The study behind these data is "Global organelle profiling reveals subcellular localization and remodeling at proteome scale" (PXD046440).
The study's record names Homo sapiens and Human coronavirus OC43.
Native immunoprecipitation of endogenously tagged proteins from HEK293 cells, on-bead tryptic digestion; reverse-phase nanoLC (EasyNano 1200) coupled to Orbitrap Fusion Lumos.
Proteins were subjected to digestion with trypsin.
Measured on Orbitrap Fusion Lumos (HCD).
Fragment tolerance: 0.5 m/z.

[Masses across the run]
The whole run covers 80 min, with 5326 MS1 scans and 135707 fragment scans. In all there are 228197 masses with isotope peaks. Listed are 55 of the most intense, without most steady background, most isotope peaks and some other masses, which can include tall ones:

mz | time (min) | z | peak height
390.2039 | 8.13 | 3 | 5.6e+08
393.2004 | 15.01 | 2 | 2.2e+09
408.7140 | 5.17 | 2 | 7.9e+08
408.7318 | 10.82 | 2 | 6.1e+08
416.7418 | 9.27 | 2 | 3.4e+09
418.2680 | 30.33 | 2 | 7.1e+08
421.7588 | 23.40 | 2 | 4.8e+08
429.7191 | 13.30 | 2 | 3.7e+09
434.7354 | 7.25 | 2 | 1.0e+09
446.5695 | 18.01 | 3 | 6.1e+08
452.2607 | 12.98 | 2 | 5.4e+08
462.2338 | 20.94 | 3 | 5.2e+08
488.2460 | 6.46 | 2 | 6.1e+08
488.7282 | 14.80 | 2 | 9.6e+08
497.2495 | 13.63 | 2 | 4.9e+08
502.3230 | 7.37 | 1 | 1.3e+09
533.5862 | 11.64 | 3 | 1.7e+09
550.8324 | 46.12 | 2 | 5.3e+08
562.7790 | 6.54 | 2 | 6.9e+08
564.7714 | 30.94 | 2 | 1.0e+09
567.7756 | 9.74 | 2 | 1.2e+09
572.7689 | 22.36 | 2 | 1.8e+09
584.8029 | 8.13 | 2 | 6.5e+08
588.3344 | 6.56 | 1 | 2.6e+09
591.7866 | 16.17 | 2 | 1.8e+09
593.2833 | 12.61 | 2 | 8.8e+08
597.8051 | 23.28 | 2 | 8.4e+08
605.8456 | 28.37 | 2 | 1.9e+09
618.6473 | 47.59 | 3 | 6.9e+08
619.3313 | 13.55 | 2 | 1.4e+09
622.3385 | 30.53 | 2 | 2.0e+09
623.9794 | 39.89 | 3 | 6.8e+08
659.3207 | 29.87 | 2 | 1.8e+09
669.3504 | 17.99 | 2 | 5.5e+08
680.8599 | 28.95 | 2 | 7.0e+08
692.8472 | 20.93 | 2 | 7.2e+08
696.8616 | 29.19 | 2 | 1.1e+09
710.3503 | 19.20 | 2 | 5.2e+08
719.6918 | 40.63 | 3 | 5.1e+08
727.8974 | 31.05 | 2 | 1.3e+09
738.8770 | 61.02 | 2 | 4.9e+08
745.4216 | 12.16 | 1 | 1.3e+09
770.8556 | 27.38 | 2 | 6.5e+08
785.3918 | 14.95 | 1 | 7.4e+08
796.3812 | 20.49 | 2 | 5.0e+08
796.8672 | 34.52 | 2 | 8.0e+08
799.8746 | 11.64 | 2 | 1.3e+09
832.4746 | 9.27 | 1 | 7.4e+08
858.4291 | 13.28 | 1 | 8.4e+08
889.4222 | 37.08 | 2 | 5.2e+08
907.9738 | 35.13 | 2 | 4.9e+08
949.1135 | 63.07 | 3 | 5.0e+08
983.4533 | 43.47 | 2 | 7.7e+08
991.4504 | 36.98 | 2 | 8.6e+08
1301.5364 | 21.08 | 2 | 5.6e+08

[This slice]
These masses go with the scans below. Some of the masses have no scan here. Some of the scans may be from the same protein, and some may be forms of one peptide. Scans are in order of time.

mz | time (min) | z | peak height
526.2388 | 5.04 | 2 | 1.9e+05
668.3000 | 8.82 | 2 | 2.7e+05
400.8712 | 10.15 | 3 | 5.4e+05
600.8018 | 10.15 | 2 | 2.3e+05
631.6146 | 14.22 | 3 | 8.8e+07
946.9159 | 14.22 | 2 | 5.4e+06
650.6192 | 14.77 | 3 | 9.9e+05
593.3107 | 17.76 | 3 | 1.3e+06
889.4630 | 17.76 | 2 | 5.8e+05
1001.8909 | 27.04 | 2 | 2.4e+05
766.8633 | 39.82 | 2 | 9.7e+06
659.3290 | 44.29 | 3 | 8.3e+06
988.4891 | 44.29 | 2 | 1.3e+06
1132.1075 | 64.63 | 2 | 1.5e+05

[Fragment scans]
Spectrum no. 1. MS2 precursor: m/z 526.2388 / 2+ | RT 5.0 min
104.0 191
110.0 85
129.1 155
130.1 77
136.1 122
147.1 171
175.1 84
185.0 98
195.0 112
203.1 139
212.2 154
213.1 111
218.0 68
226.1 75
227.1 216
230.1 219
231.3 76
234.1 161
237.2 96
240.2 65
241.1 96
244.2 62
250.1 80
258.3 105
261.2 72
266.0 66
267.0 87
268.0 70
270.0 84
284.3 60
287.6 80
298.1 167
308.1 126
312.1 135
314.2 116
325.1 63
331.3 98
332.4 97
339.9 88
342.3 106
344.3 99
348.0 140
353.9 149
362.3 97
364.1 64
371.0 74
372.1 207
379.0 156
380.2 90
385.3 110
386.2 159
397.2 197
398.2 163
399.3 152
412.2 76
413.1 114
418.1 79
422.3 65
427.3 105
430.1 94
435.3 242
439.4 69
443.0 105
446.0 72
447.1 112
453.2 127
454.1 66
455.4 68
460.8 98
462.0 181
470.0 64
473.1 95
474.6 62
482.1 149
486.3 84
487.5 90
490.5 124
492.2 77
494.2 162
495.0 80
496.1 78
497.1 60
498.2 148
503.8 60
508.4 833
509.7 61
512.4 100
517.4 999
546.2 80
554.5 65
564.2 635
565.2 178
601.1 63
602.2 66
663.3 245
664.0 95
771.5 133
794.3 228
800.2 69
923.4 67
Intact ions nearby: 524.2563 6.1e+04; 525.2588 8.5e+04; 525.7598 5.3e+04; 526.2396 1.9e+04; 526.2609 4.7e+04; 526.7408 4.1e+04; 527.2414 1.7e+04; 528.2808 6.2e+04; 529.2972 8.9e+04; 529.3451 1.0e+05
Peptide: QEMVESNSK (very strong, 99%)
From: Interleukin-17 receptor A (IL17RA, Q96F46)
Assignments: {"517.4": "parent-H2O++", "564.2": "y5", "663.3": "y6", "435.3": "y4", "794.3": "y7", "230.1": "a2", "372.1": "b3-NH3", "104.0": "Imm-M", "565.2": "y5 13C", "147.1": "y1", "234.1": "y2", "129.1": "y1-H2O", "348.0": "y3", "241.1": "b2-NH3", "546.2": "y5-H2O", "418.1": "y4-NH3", "800.2": "b7-H2O", "923.4": "y8"}

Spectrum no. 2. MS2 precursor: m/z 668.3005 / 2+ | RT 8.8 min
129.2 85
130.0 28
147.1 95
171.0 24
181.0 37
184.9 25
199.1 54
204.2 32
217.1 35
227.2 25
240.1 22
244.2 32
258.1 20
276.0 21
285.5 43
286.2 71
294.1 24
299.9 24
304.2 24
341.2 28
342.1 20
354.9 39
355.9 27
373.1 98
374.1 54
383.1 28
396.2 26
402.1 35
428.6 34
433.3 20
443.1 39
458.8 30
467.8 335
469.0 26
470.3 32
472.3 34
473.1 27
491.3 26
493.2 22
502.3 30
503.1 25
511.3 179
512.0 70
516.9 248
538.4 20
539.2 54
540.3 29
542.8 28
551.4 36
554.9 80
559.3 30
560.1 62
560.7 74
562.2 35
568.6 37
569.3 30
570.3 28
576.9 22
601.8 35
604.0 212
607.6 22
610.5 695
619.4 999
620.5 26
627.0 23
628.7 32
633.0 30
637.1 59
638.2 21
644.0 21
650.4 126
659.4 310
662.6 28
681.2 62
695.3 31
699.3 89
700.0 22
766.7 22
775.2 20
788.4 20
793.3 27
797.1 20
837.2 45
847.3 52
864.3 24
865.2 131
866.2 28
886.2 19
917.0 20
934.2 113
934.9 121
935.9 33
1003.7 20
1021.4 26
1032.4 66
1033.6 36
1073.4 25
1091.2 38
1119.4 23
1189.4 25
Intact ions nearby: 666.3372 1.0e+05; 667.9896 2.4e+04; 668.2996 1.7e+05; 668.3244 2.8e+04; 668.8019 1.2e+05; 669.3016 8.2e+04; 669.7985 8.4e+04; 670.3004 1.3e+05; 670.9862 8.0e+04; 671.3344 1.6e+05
Peptide: ESSPAARPS(+79.97)PEK (very strong, 99%)
From: Centrosomal protein of 170 kDa protein B (CEP170B, Q9Y4F5)
Assignments: {"619.4": "parent-H3PO4++", "467.8": "y9-H3PO4++", "659.4": "parent-H2O++", "516.9": "y9++", "604.0": "y11++", "511.3": "y10-H3PO4++", "373.1": "y3", "147.1": "y1", "699.3": "b7", "129.2": "y1-H2O", "681.2": "b7-H2O", "539.2": "y5-H3PO4", "217.1": "b2", "695.3": "y6-H3PO4", "383.1": "b4-H2O", "793.3": "y6", "1021.4": "y10-H3PO4", "864.3": "y7", "1119.4": "y10", "258.1": "y2-H2O", "433.3": "b9-H3PO4++", "775.2": "y6-H2O"}

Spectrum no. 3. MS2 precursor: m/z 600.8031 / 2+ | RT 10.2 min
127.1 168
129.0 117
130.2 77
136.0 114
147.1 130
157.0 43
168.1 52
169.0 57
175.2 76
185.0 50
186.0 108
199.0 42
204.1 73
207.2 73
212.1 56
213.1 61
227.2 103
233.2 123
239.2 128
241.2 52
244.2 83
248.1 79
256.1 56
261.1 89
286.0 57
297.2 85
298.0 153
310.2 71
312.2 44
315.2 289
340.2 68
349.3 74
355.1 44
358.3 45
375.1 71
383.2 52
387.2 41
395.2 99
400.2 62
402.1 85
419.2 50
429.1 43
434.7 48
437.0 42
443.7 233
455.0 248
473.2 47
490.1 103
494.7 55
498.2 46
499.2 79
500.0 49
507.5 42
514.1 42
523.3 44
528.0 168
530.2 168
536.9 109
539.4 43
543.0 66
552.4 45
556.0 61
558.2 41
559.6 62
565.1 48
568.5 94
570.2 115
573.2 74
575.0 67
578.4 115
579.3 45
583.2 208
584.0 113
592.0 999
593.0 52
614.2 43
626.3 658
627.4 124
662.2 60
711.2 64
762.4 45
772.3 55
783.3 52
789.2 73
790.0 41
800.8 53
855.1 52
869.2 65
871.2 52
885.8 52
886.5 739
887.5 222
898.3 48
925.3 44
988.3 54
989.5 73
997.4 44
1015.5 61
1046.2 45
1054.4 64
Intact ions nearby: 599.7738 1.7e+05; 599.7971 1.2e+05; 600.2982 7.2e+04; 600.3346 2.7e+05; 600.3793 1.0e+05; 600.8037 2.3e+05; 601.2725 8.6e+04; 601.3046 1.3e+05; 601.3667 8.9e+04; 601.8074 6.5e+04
Peptide: QGEPYPERPK (very strong, 99%)
From: Centrosomal protein of 170 kDa protein B (CEP170B, Q9Y4F5)
Assignments: {"592.0": "parent-H2O++", "886.5": "y7", "626.3": "y5", "315.2": "b3", "443.7": "y7++", "887.5": "y7 13C", "298.0": "b3-NH3", "147.1": "y1", "627.4": "y5 13C", "129.0": "y1-H2O", "136.0": "Imm-Y", "536.9": "y9++", "186.0": "b2", "227.2": "y2-NH3", "395.2": "b4-NH3 or y6++", "297.2": "b3-H2O", "244.2": "y2", "400.2": "y3", "1015.5": "y8", "169.0": "b2-NH3", "772.3": "y6-NH3", "783.3": "b7-H2O", "383.2": "y3-NH3", "168.1": "b2-H2O", "558.2": "b5-NH3"}

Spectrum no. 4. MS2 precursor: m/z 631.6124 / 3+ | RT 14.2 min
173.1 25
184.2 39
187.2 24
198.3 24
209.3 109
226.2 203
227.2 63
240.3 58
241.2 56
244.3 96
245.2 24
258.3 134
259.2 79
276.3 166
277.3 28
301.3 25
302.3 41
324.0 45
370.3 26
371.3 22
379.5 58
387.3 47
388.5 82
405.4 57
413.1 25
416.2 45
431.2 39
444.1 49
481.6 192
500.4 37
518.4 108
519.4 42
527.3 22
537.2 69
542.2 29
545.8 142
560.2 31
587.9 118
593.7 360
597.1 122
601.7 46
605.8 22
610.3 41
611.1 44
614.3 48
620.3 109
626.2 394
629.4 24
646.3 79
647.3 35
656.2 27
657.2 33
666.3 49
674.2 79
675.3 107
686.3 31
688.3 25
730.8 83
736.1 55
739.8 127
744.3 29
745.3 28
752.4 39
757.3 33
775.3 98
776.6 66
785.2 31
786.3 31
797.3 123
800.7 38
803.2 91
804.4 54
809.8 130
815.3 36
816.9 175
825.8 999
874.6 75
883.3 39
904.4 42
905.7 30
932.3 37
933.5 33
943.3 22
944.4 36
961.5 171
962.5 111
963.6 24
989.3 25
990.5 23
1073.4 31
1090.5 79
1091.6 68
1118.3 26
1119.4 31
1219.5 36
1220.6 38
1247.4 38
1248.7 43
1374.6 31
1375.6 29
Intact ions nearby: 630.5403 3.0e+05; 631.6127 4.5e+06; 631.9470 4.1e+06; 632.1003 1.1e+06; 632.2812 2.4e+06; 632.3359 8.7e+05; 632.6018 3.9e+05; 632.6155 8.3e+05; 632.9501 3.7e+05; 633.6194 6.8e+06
Peptide: DKGDEEEEGEEKLEEK (very strong, 99%)
From: Calnexin (CANX, P27824)
Assignments: {"825.8": "y14++", "593.7": "y15+++", "226.2": "b2-H2O", "481.6": "y8++", "961.5": "y8", "276.3": "y2", "545.8": "y9++", "258.3": "y2-H2O", "809.8": "b14++", "739.8": "y12++", "797.3": "y13++", "962.5": "y8 13C", "518.4": "y4", "775.3": "y6", "244.3": "b2", "803.2": "b7", "730.8": "y12-H2O++ or y12-NH3++", "388.5": "y6++", "674.2": "b6", "1090.5": "y9", "1091.6": "y9 13C", "405.4": "y3", "804.4": "b7 13C", "416.2": "b4", "519.4": "y4 13C", "904.4": "y7", "610.3": "y10++", "1247.4": "b11", "932.3": "b8", "1219.5": "y10", "786.3": "b7-NH3", "1118.3": "b10", "301.3": "b3", "989.3": "b9"}

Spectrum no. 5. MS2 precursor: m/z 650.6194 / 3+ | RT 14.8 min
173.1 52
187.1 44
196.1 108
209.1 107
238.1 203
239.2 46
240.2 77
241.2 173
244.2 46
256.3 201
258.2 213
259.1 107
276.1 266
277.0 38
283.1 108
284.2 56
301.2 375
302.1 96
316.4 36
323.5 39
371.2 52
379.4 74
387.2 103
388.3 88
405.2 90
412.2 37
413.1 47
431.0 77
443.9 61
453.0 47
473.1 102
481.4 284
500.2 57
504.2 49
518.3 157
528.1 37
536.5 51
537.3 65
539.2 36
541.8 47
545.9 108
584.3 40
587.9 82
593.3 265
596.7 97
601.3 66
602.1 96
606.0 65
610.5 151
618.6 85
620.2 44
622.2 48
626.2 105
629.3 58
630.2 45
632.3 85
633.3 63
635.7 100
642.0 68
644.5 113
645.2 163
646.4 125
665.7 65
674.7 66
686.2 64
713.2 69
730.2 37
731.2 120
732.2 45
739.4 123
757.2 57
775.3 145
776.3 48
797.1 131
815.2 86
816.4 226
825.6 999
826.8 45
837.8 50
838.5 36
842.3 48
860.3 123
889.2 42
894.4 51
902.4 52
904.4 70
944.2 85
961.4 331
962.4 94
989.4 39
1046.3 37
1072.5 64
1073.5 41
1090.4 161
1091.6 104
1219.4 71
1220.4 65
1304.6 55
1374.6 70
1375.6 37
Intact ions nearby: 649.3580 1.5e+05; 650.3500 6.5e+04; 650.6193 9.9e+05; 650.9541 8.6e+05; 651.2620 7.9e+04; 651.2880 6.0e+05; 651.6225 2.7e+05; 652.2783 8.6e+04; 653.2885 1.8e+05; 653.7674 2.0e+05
Against scan 4, the neutral mass is about 57.02 Da heavier. The peaks in common include that scan's y9, y9++, y10, y10++, y12++, y13++, y14++ and y15+++. Moved by the same mass: that scan's b2 to 301.2, b4 to 473.1, b6 to 731.2, b7 to 860.3, b8 to 989.4.
Peptide: (+57.02)-DKGDEEEEGEEKLEEK (strong, 85%); alternatively D(+57.02)KGDEEEEGEEKLEEK (very weak, 5%)
From: Calnexin (CANX, P27824)
Assignments (best match): {"825.6": "y14++", "301.2": "b2", "961.4": "y8", "481.4": "y8++", "276.1": "y2", "593.3": "y15+++", "816.4": "y14-H2O++", "258.2": "y2-H2O", "1090.4": "y9", "518.3": "y4", "610.5": "y10++", "775.3": "y6", "797.1": "y13++", "739.4": "y12++", "860.3": "b7", "731.2": "b6", "283.1": "b2-H2O", "545.9": "y9++", "1091.6": "y9 13C", "387.2": "y3-H2O", "473.1": "b4", "602.1": "b5", "962.4": "y8 13C", "405.2": "y3", "1219.4": "y10", "904.4": "y7", "713.2": "b6-H2O", "674.7": "y11++", "1220.4": "y10 13C", "629.3": "y5-NH3", "500.2": "y4-H2O", "1304.6": "b11", "173.1": "b1", "902.4": "b15++", "837.8": "b14++", "776.3": "y6 13C", "842.3": "b7-H2O", "732.2": "b6 13C", "989.4": "b8", "1046.3": "b9"}

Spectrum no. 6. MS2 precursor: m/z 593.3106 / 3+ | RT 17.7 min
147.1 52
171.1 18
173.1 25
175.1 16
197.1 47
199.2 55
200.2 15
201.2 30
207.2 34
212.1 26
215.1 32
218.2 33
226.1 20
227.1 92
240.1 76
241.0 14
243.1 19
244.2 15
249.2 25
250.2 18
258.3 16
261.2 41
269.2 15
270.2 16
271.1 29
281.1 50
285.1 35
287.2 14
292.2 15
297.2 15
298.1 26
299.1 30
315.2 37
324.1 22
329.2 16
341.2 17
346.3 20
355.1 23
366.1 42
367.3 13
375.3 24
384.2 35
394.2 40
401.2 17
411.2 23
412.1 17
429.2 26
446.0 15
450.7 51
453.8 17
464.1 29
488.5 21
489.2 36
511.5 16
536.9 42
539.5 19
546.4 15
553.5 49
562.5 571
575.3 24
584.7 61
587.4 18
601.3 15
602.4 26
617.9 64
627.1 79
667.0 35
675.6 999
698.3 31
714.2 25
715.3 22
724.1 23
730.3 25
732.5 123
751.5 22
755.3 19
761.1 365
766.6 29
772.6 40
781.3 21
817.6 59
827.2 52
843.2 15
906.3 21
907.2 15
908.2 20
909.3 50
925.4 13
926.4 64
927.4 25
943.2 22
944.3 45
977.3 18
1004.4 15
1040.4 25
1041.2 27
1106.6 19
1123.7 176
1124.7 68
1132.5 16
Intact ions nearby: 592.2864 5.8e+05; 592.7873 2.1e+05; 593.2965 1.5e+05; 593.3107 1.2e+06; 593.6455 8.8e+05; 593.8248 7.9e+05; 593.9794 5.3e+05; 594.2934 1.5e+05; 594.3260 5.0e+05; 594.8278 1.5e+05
Peptide: GSLGNPEPVGRPAAEQAK (very strong, 99%)
From: Centrosomal protein of 170 kDa protein B (CEP170B, Q9Y4F5)
Assignments: {"675.6": "y13++", "562.5": "y11++", "761.1": "y15++", "1123.7": "y11", "732.5": "y14++", "240.1": "b3-H2O", "1124.7": "y11 13C", "817.6": "y16++", "147.1": "y1", "315.2": "b4", "218.2": "y2", "429.2": "b5", "411.2": "b5-H2O"}

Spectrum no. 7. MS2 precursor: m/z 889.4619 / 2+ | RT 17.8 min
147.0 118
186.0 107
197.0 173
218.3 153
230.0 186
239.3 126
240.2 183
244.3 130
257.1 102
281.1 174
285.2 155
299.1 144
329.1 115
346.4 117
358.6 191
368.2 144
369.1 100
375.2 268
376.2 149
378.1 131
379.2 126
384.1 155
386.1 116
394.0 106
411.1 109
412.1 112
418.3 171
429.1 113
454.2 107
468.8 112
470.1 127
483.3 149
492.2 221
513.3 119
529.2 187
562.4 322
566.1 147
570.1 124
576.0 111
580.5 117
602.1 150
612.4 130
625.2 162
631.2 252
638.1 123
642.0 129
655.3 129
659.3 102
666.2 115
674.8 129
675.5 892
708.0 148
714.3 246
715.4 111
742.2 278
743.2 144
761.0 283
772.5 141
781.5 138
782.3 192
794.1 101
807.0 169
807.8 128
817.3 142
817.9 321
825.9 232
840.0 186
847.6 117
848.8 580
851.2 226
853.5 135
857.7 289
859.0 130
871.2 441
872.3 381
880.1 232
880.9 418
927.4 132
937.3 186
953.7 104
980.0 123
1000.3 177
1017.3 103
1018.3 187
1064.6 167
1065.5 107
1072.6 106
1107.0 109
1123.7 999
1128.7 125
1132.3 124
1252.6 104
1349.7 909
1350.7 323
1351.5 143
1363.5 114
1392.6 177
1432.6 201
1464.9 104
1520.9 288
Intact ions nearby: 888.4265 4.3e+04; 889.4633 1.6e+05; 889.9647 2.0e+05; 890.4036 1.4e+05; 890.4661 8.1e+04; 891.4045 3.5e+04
The same neutral mass as scan 6, in a different charge state and at about the same time. The peaks in common include that scan's b5, y1, y2, y11, y11++, y13++, y15++ and y16++.
Peptide: GSLGNPEPVGRPAAEQAK (very strong, 99%)
From: Centrosomal protein of 170 kDa protein B (CEP170B, Q9Y4F5)
Assignments: {"1123.7": "y11", "1349.7": "y13", "675.5": "y13++", "1350.7": "y13 13C", "562.4": "y11++", "817.9": "y16++", "1520.9": "y15", "761.0": "y15++", "714.3": "y7", "851.2": "b9", "1432.6": "b15", "529.2": "y5-NH3", "230.0": "a3", "240.2": "b3-H2O", "1064.6": "b11", "218.3": "y2", "927.4": "y9", "655.3": "b7", "147.0": "y1", "329.1": "y3-NH3", "429.1": "b5", "412.1": "b5-NH3", "715.4": "y7 13C", "411.1": "b5-H2O", "1065.5": "b11 13C", "1252.6": "y12"}

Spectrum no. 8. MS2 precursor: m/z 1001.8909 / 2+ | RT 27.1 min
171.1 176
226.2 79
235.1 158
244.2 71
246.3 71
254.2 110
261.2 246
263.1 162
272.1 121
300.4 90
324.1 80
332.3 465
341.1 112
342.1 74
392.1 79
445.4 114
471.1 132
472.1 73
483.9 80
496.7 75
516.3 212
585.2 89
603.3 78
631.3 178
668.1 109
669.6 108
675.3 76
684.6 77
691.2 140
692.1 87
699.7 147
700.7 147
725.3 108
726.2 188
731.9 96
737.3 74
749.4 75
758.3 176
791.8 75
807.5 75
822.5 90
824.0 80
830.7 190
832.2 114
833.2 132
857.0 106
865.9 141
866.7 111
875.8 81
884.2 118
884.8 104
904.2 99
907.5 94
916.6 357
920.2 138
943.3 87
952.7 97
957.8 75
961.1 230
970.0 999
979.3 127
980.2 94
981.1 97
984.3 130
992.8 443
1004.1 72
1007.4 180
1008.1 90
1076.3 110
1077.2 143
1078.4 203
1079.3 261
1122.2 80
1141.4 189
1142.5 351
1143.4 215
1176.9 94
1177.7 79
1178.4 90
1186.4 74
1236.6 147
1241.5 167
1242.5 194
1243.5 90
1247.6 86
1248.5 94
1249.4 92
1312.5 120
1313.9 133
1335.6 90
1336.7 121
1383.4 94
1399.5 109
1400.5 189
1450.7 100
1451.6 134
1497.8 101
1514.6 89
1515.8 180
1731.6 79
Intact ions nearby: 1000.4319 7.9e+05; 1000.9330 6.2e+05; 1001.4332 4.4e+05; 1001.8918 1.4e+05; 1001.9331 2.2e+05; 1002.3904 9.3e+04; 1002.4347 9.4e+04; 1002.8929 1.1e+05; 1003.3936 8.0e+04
Peptide: DFDQNM(+15.99)NDSC(+57.02)EDALANK (very strong, 99%)
From: Centrosomal protein of 170 kDa protein B (CEP170B, Q9Y4F5)
Assignments: {"332.3": "y3", "992.8": "parent-H2O++", "261.2": "y2", "516.3": "y5", "1007.4": "y9", "631.3": "y6", "263.1": "b2", "235.1": "a2", "1236.6": "y11", "979.3": "b8-NH3", "445.4": "y4", "980.2": "b8-NH3 13C", "1383.4": "y12", "603.3": "b5-NH3", "244.2": "y2-NH3"}

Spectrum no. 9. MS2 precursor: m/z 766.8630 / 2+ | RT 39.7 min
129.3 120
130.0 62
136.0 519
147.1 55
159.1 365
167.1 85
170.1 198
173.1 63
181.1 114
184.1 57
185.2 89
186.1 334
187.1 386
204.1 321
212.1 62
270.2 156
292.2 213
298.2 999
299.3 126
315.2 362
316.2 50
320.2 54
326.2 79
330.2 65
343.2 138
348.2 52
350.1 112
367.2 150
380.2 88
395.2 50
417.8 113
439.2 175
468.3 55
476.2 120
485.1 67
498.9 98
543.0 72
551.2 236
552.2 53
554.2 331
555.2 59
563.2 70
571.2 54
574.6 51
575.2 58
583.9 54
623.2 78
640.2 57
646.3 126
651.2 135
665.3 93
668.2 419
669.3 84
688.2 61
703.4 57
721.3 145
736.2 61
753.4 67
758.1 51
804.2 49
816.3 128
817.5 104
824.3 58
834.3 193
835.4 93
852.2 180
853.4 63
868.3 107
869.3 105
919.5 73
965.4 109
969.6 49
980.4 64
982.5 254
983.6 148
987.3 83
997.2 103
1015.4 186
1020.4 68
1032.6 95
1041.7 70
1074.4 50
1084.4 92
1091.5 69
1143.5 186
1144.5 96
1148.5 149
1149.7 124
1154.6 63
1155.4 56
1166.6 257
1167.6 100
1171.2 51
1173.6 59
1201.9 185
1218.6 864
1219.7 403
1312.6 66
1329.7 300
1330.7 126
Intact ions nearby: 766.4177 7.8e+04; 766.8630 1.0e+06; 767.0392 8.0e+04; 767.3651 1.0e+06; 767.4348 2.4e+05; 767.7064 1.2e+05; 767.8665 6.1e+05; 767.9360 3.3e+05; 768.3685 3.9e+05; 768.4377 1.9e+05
Peptide: WKPPMIDNPSYQG (very strong, 99%)
From: Calnexin (CANX, P27824)
Assignments: {"298.2": "b2-NH3", "1218.6": "y11", "136.0": "Imm-Y", "1219.7": "y11 13C", "187.1": "y2-NH3", "315.2": "b2", "186.1": "y2-H2O", "204.1": "y2", "1329.7": "b11", "1166.6": "b10", "982.5": "b8", "551.2": "y5", "367.2": "y3", "1148.5": "b10-H2O", "983.6": "b8 13C", "1330.7": "b11 13C", "350.1": "y3-NH3", "868.3": "b7", "1167.6": "b10 13C", "665.3": "y6", "623.2": "b5-NH3", "753.4": "b6", "1312.6": "b11-NH3", "640.2": "b5", "552.2": "y5 13C", "395.2": "b3-NH3"}

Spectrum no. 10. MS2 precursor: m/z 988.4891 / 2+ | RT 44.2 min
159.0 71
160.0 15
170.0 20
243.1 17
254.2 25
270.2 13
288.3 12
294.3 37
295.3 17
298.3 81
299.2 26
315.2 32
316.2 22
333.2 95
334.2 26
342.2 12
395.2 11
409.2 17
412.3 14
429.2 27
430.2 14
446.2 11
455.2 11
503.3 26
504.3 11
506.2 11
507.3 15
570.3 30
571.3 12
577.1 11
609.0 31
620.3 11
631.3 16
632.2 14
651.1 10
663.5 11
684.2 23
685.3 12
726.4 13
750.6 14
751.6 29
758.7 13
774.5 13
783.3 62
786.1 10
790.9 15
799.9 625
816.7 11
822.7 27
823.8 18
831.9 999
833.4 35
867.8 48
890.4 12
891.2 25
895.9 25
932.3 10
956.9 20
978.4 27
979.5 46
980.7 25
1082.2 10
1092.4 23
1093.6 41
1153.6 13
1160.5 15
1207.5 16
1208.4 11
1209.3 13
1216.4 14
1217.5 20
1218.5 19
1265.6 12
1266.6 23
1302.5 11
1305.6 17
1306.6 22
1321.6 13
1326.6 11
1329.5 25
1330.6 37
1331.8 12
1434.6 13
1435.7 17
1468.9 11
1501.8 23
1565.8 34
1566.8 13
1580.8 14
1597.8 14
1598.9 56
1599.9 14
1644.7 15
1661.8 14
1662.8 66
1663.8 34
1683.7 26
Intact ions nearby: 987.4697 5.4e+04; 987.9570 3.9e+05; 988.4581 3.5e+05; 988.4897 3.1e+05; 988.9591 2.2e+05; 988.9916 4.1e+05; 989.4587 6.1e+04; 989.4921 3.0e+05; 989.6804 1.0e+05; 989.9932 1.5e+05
Peptide: WKPPM(+15.99)IDNPSYQGIWK (very strong, 98%)
From: Calnexin (CANX, P27824)
Assignments: {"831.9": "y14++", "333.2": "y2", "298.3": "b2-NH3", "979.5": "parent-H2O++", "751.6": "b6-H2O", "429.2": "y3-NH3", "978.4": "y8", "503.3": "y4", "1092.4": "y9", "504.3": "y4 13C"}

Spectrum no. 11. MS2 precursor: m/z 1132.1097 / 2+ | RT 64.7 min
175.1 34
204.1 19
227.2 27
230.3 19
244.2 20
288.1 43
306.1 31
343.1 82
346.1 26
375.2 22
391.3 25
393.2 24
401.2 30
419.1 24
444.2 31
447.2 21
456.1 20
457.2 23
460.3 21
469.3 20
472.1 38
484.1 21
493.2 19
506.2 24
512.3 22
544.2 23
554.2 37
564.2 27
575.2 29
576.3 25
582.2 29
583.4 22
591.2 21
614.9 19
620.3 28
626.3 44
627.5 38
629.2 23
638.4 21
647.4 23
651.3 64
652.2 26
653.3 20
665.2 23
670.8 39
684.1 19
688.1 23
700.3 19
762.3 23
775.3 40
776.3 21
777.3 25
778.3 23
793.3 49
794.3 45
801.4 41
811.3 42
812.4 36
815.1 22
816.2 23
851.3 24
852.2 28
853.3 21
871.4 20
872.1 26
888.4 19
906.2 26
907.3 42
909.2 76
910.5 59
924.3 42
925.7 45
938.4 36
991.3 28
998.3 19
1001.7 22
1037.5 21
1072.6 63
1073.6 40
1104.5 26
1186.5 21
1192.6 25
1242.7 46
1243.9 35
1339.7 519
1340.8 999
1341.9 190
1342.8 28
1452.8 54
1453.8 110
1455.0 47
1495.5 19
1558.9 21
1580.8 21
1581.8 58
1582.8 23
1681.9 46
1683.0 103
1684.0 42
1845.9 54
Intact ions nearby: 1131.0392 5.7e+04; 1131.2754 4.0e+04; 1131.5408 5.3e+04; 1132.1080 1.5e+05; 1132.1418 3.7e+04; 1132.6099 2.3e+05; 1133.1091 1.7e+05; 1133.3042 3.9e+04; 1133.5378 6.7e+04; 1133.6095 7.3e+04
Peptide: FASLYTQIPGLYGPEGILPAR (very strong, 99%)
From: Lipase maturation factor 2 (LMF2, Q9BU23)
Assignments: {"1339.7": "y13", "343.1": "y3", "1072.6": "y10", "1452.8": "y14", "793.3": "b7-H2O", "1242.7": "y12", "1681.9": "y16", "626.3": "y6", "288.1": "b3-H2O", "811.3": "b7", "907.3": "b8-NH3", "1073.6": "y10 13C", "554.2": "a5", "175.1": "y1", "306.1": "b3", "401.2": "b4-H2O", "582.2": "b5", "564.2": "b5-H2O", "419.1": "b4", "665.2": "b6-H2O", "1580.8": "y15"}

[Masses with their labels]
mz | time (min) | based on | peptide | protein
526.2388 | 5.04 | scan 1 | QEMVESNSK | IL17RA
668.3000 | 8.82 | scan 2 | ESSPAARPS(+79.97)PEK | CEP170B
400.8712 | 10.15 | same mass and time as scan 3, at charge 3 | QGEPYPERPK | CEP170B
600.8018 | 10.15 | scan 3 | QGEPYPERPK | CEP170B
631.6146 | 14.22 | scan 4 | DKGDEEEEGEEKLEEK | CANX
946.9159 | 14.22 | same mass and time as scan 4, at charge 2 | DKGDEEEEGEEKLEEK | CANX
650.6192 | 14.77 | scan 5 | (+57.02)-DKGDEEEEGEEKLEEK (site uncertain) | CANX
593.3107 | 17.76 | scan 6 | GSLGNPEPVGRPAAEQAK | CEP170B
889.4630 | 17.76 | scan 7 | GSLGNPEPVGRPAAEQAK | CEP170B
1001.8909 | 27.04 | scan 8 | DFDQNM(+15.99)NDSC(+57.02)EDALANK | CEP170B
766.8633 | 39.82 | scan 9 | WKPPMIDNPSYQG | CANX
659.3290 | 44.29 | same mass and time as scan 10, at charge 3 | WKPPM(+15.99)IDNPSYQGIWK | CANX
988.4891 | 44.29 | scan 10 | WKPPM(+15.99)IDNPSYQGIWK | CANX
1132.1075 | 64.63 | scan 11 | FASLYTQIPGLYGPEGILPAR | LMF2

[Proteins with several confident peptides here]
- Scans 2, 3, 6, 7 and 8: 4 peptides of Centrosomal protein of 170 kDa protein B (CEP170B, Q9Y4F5). These scans cover residues 187-196, 510-521, 1145-1162 and 1405-1421 of its 1589 residues.
- Scans 4, 5, 9 and 10: 3 peptides of Calnexin (CANX, P27824). These scans cover residues 383-398 and 536-551 of its 592 residues.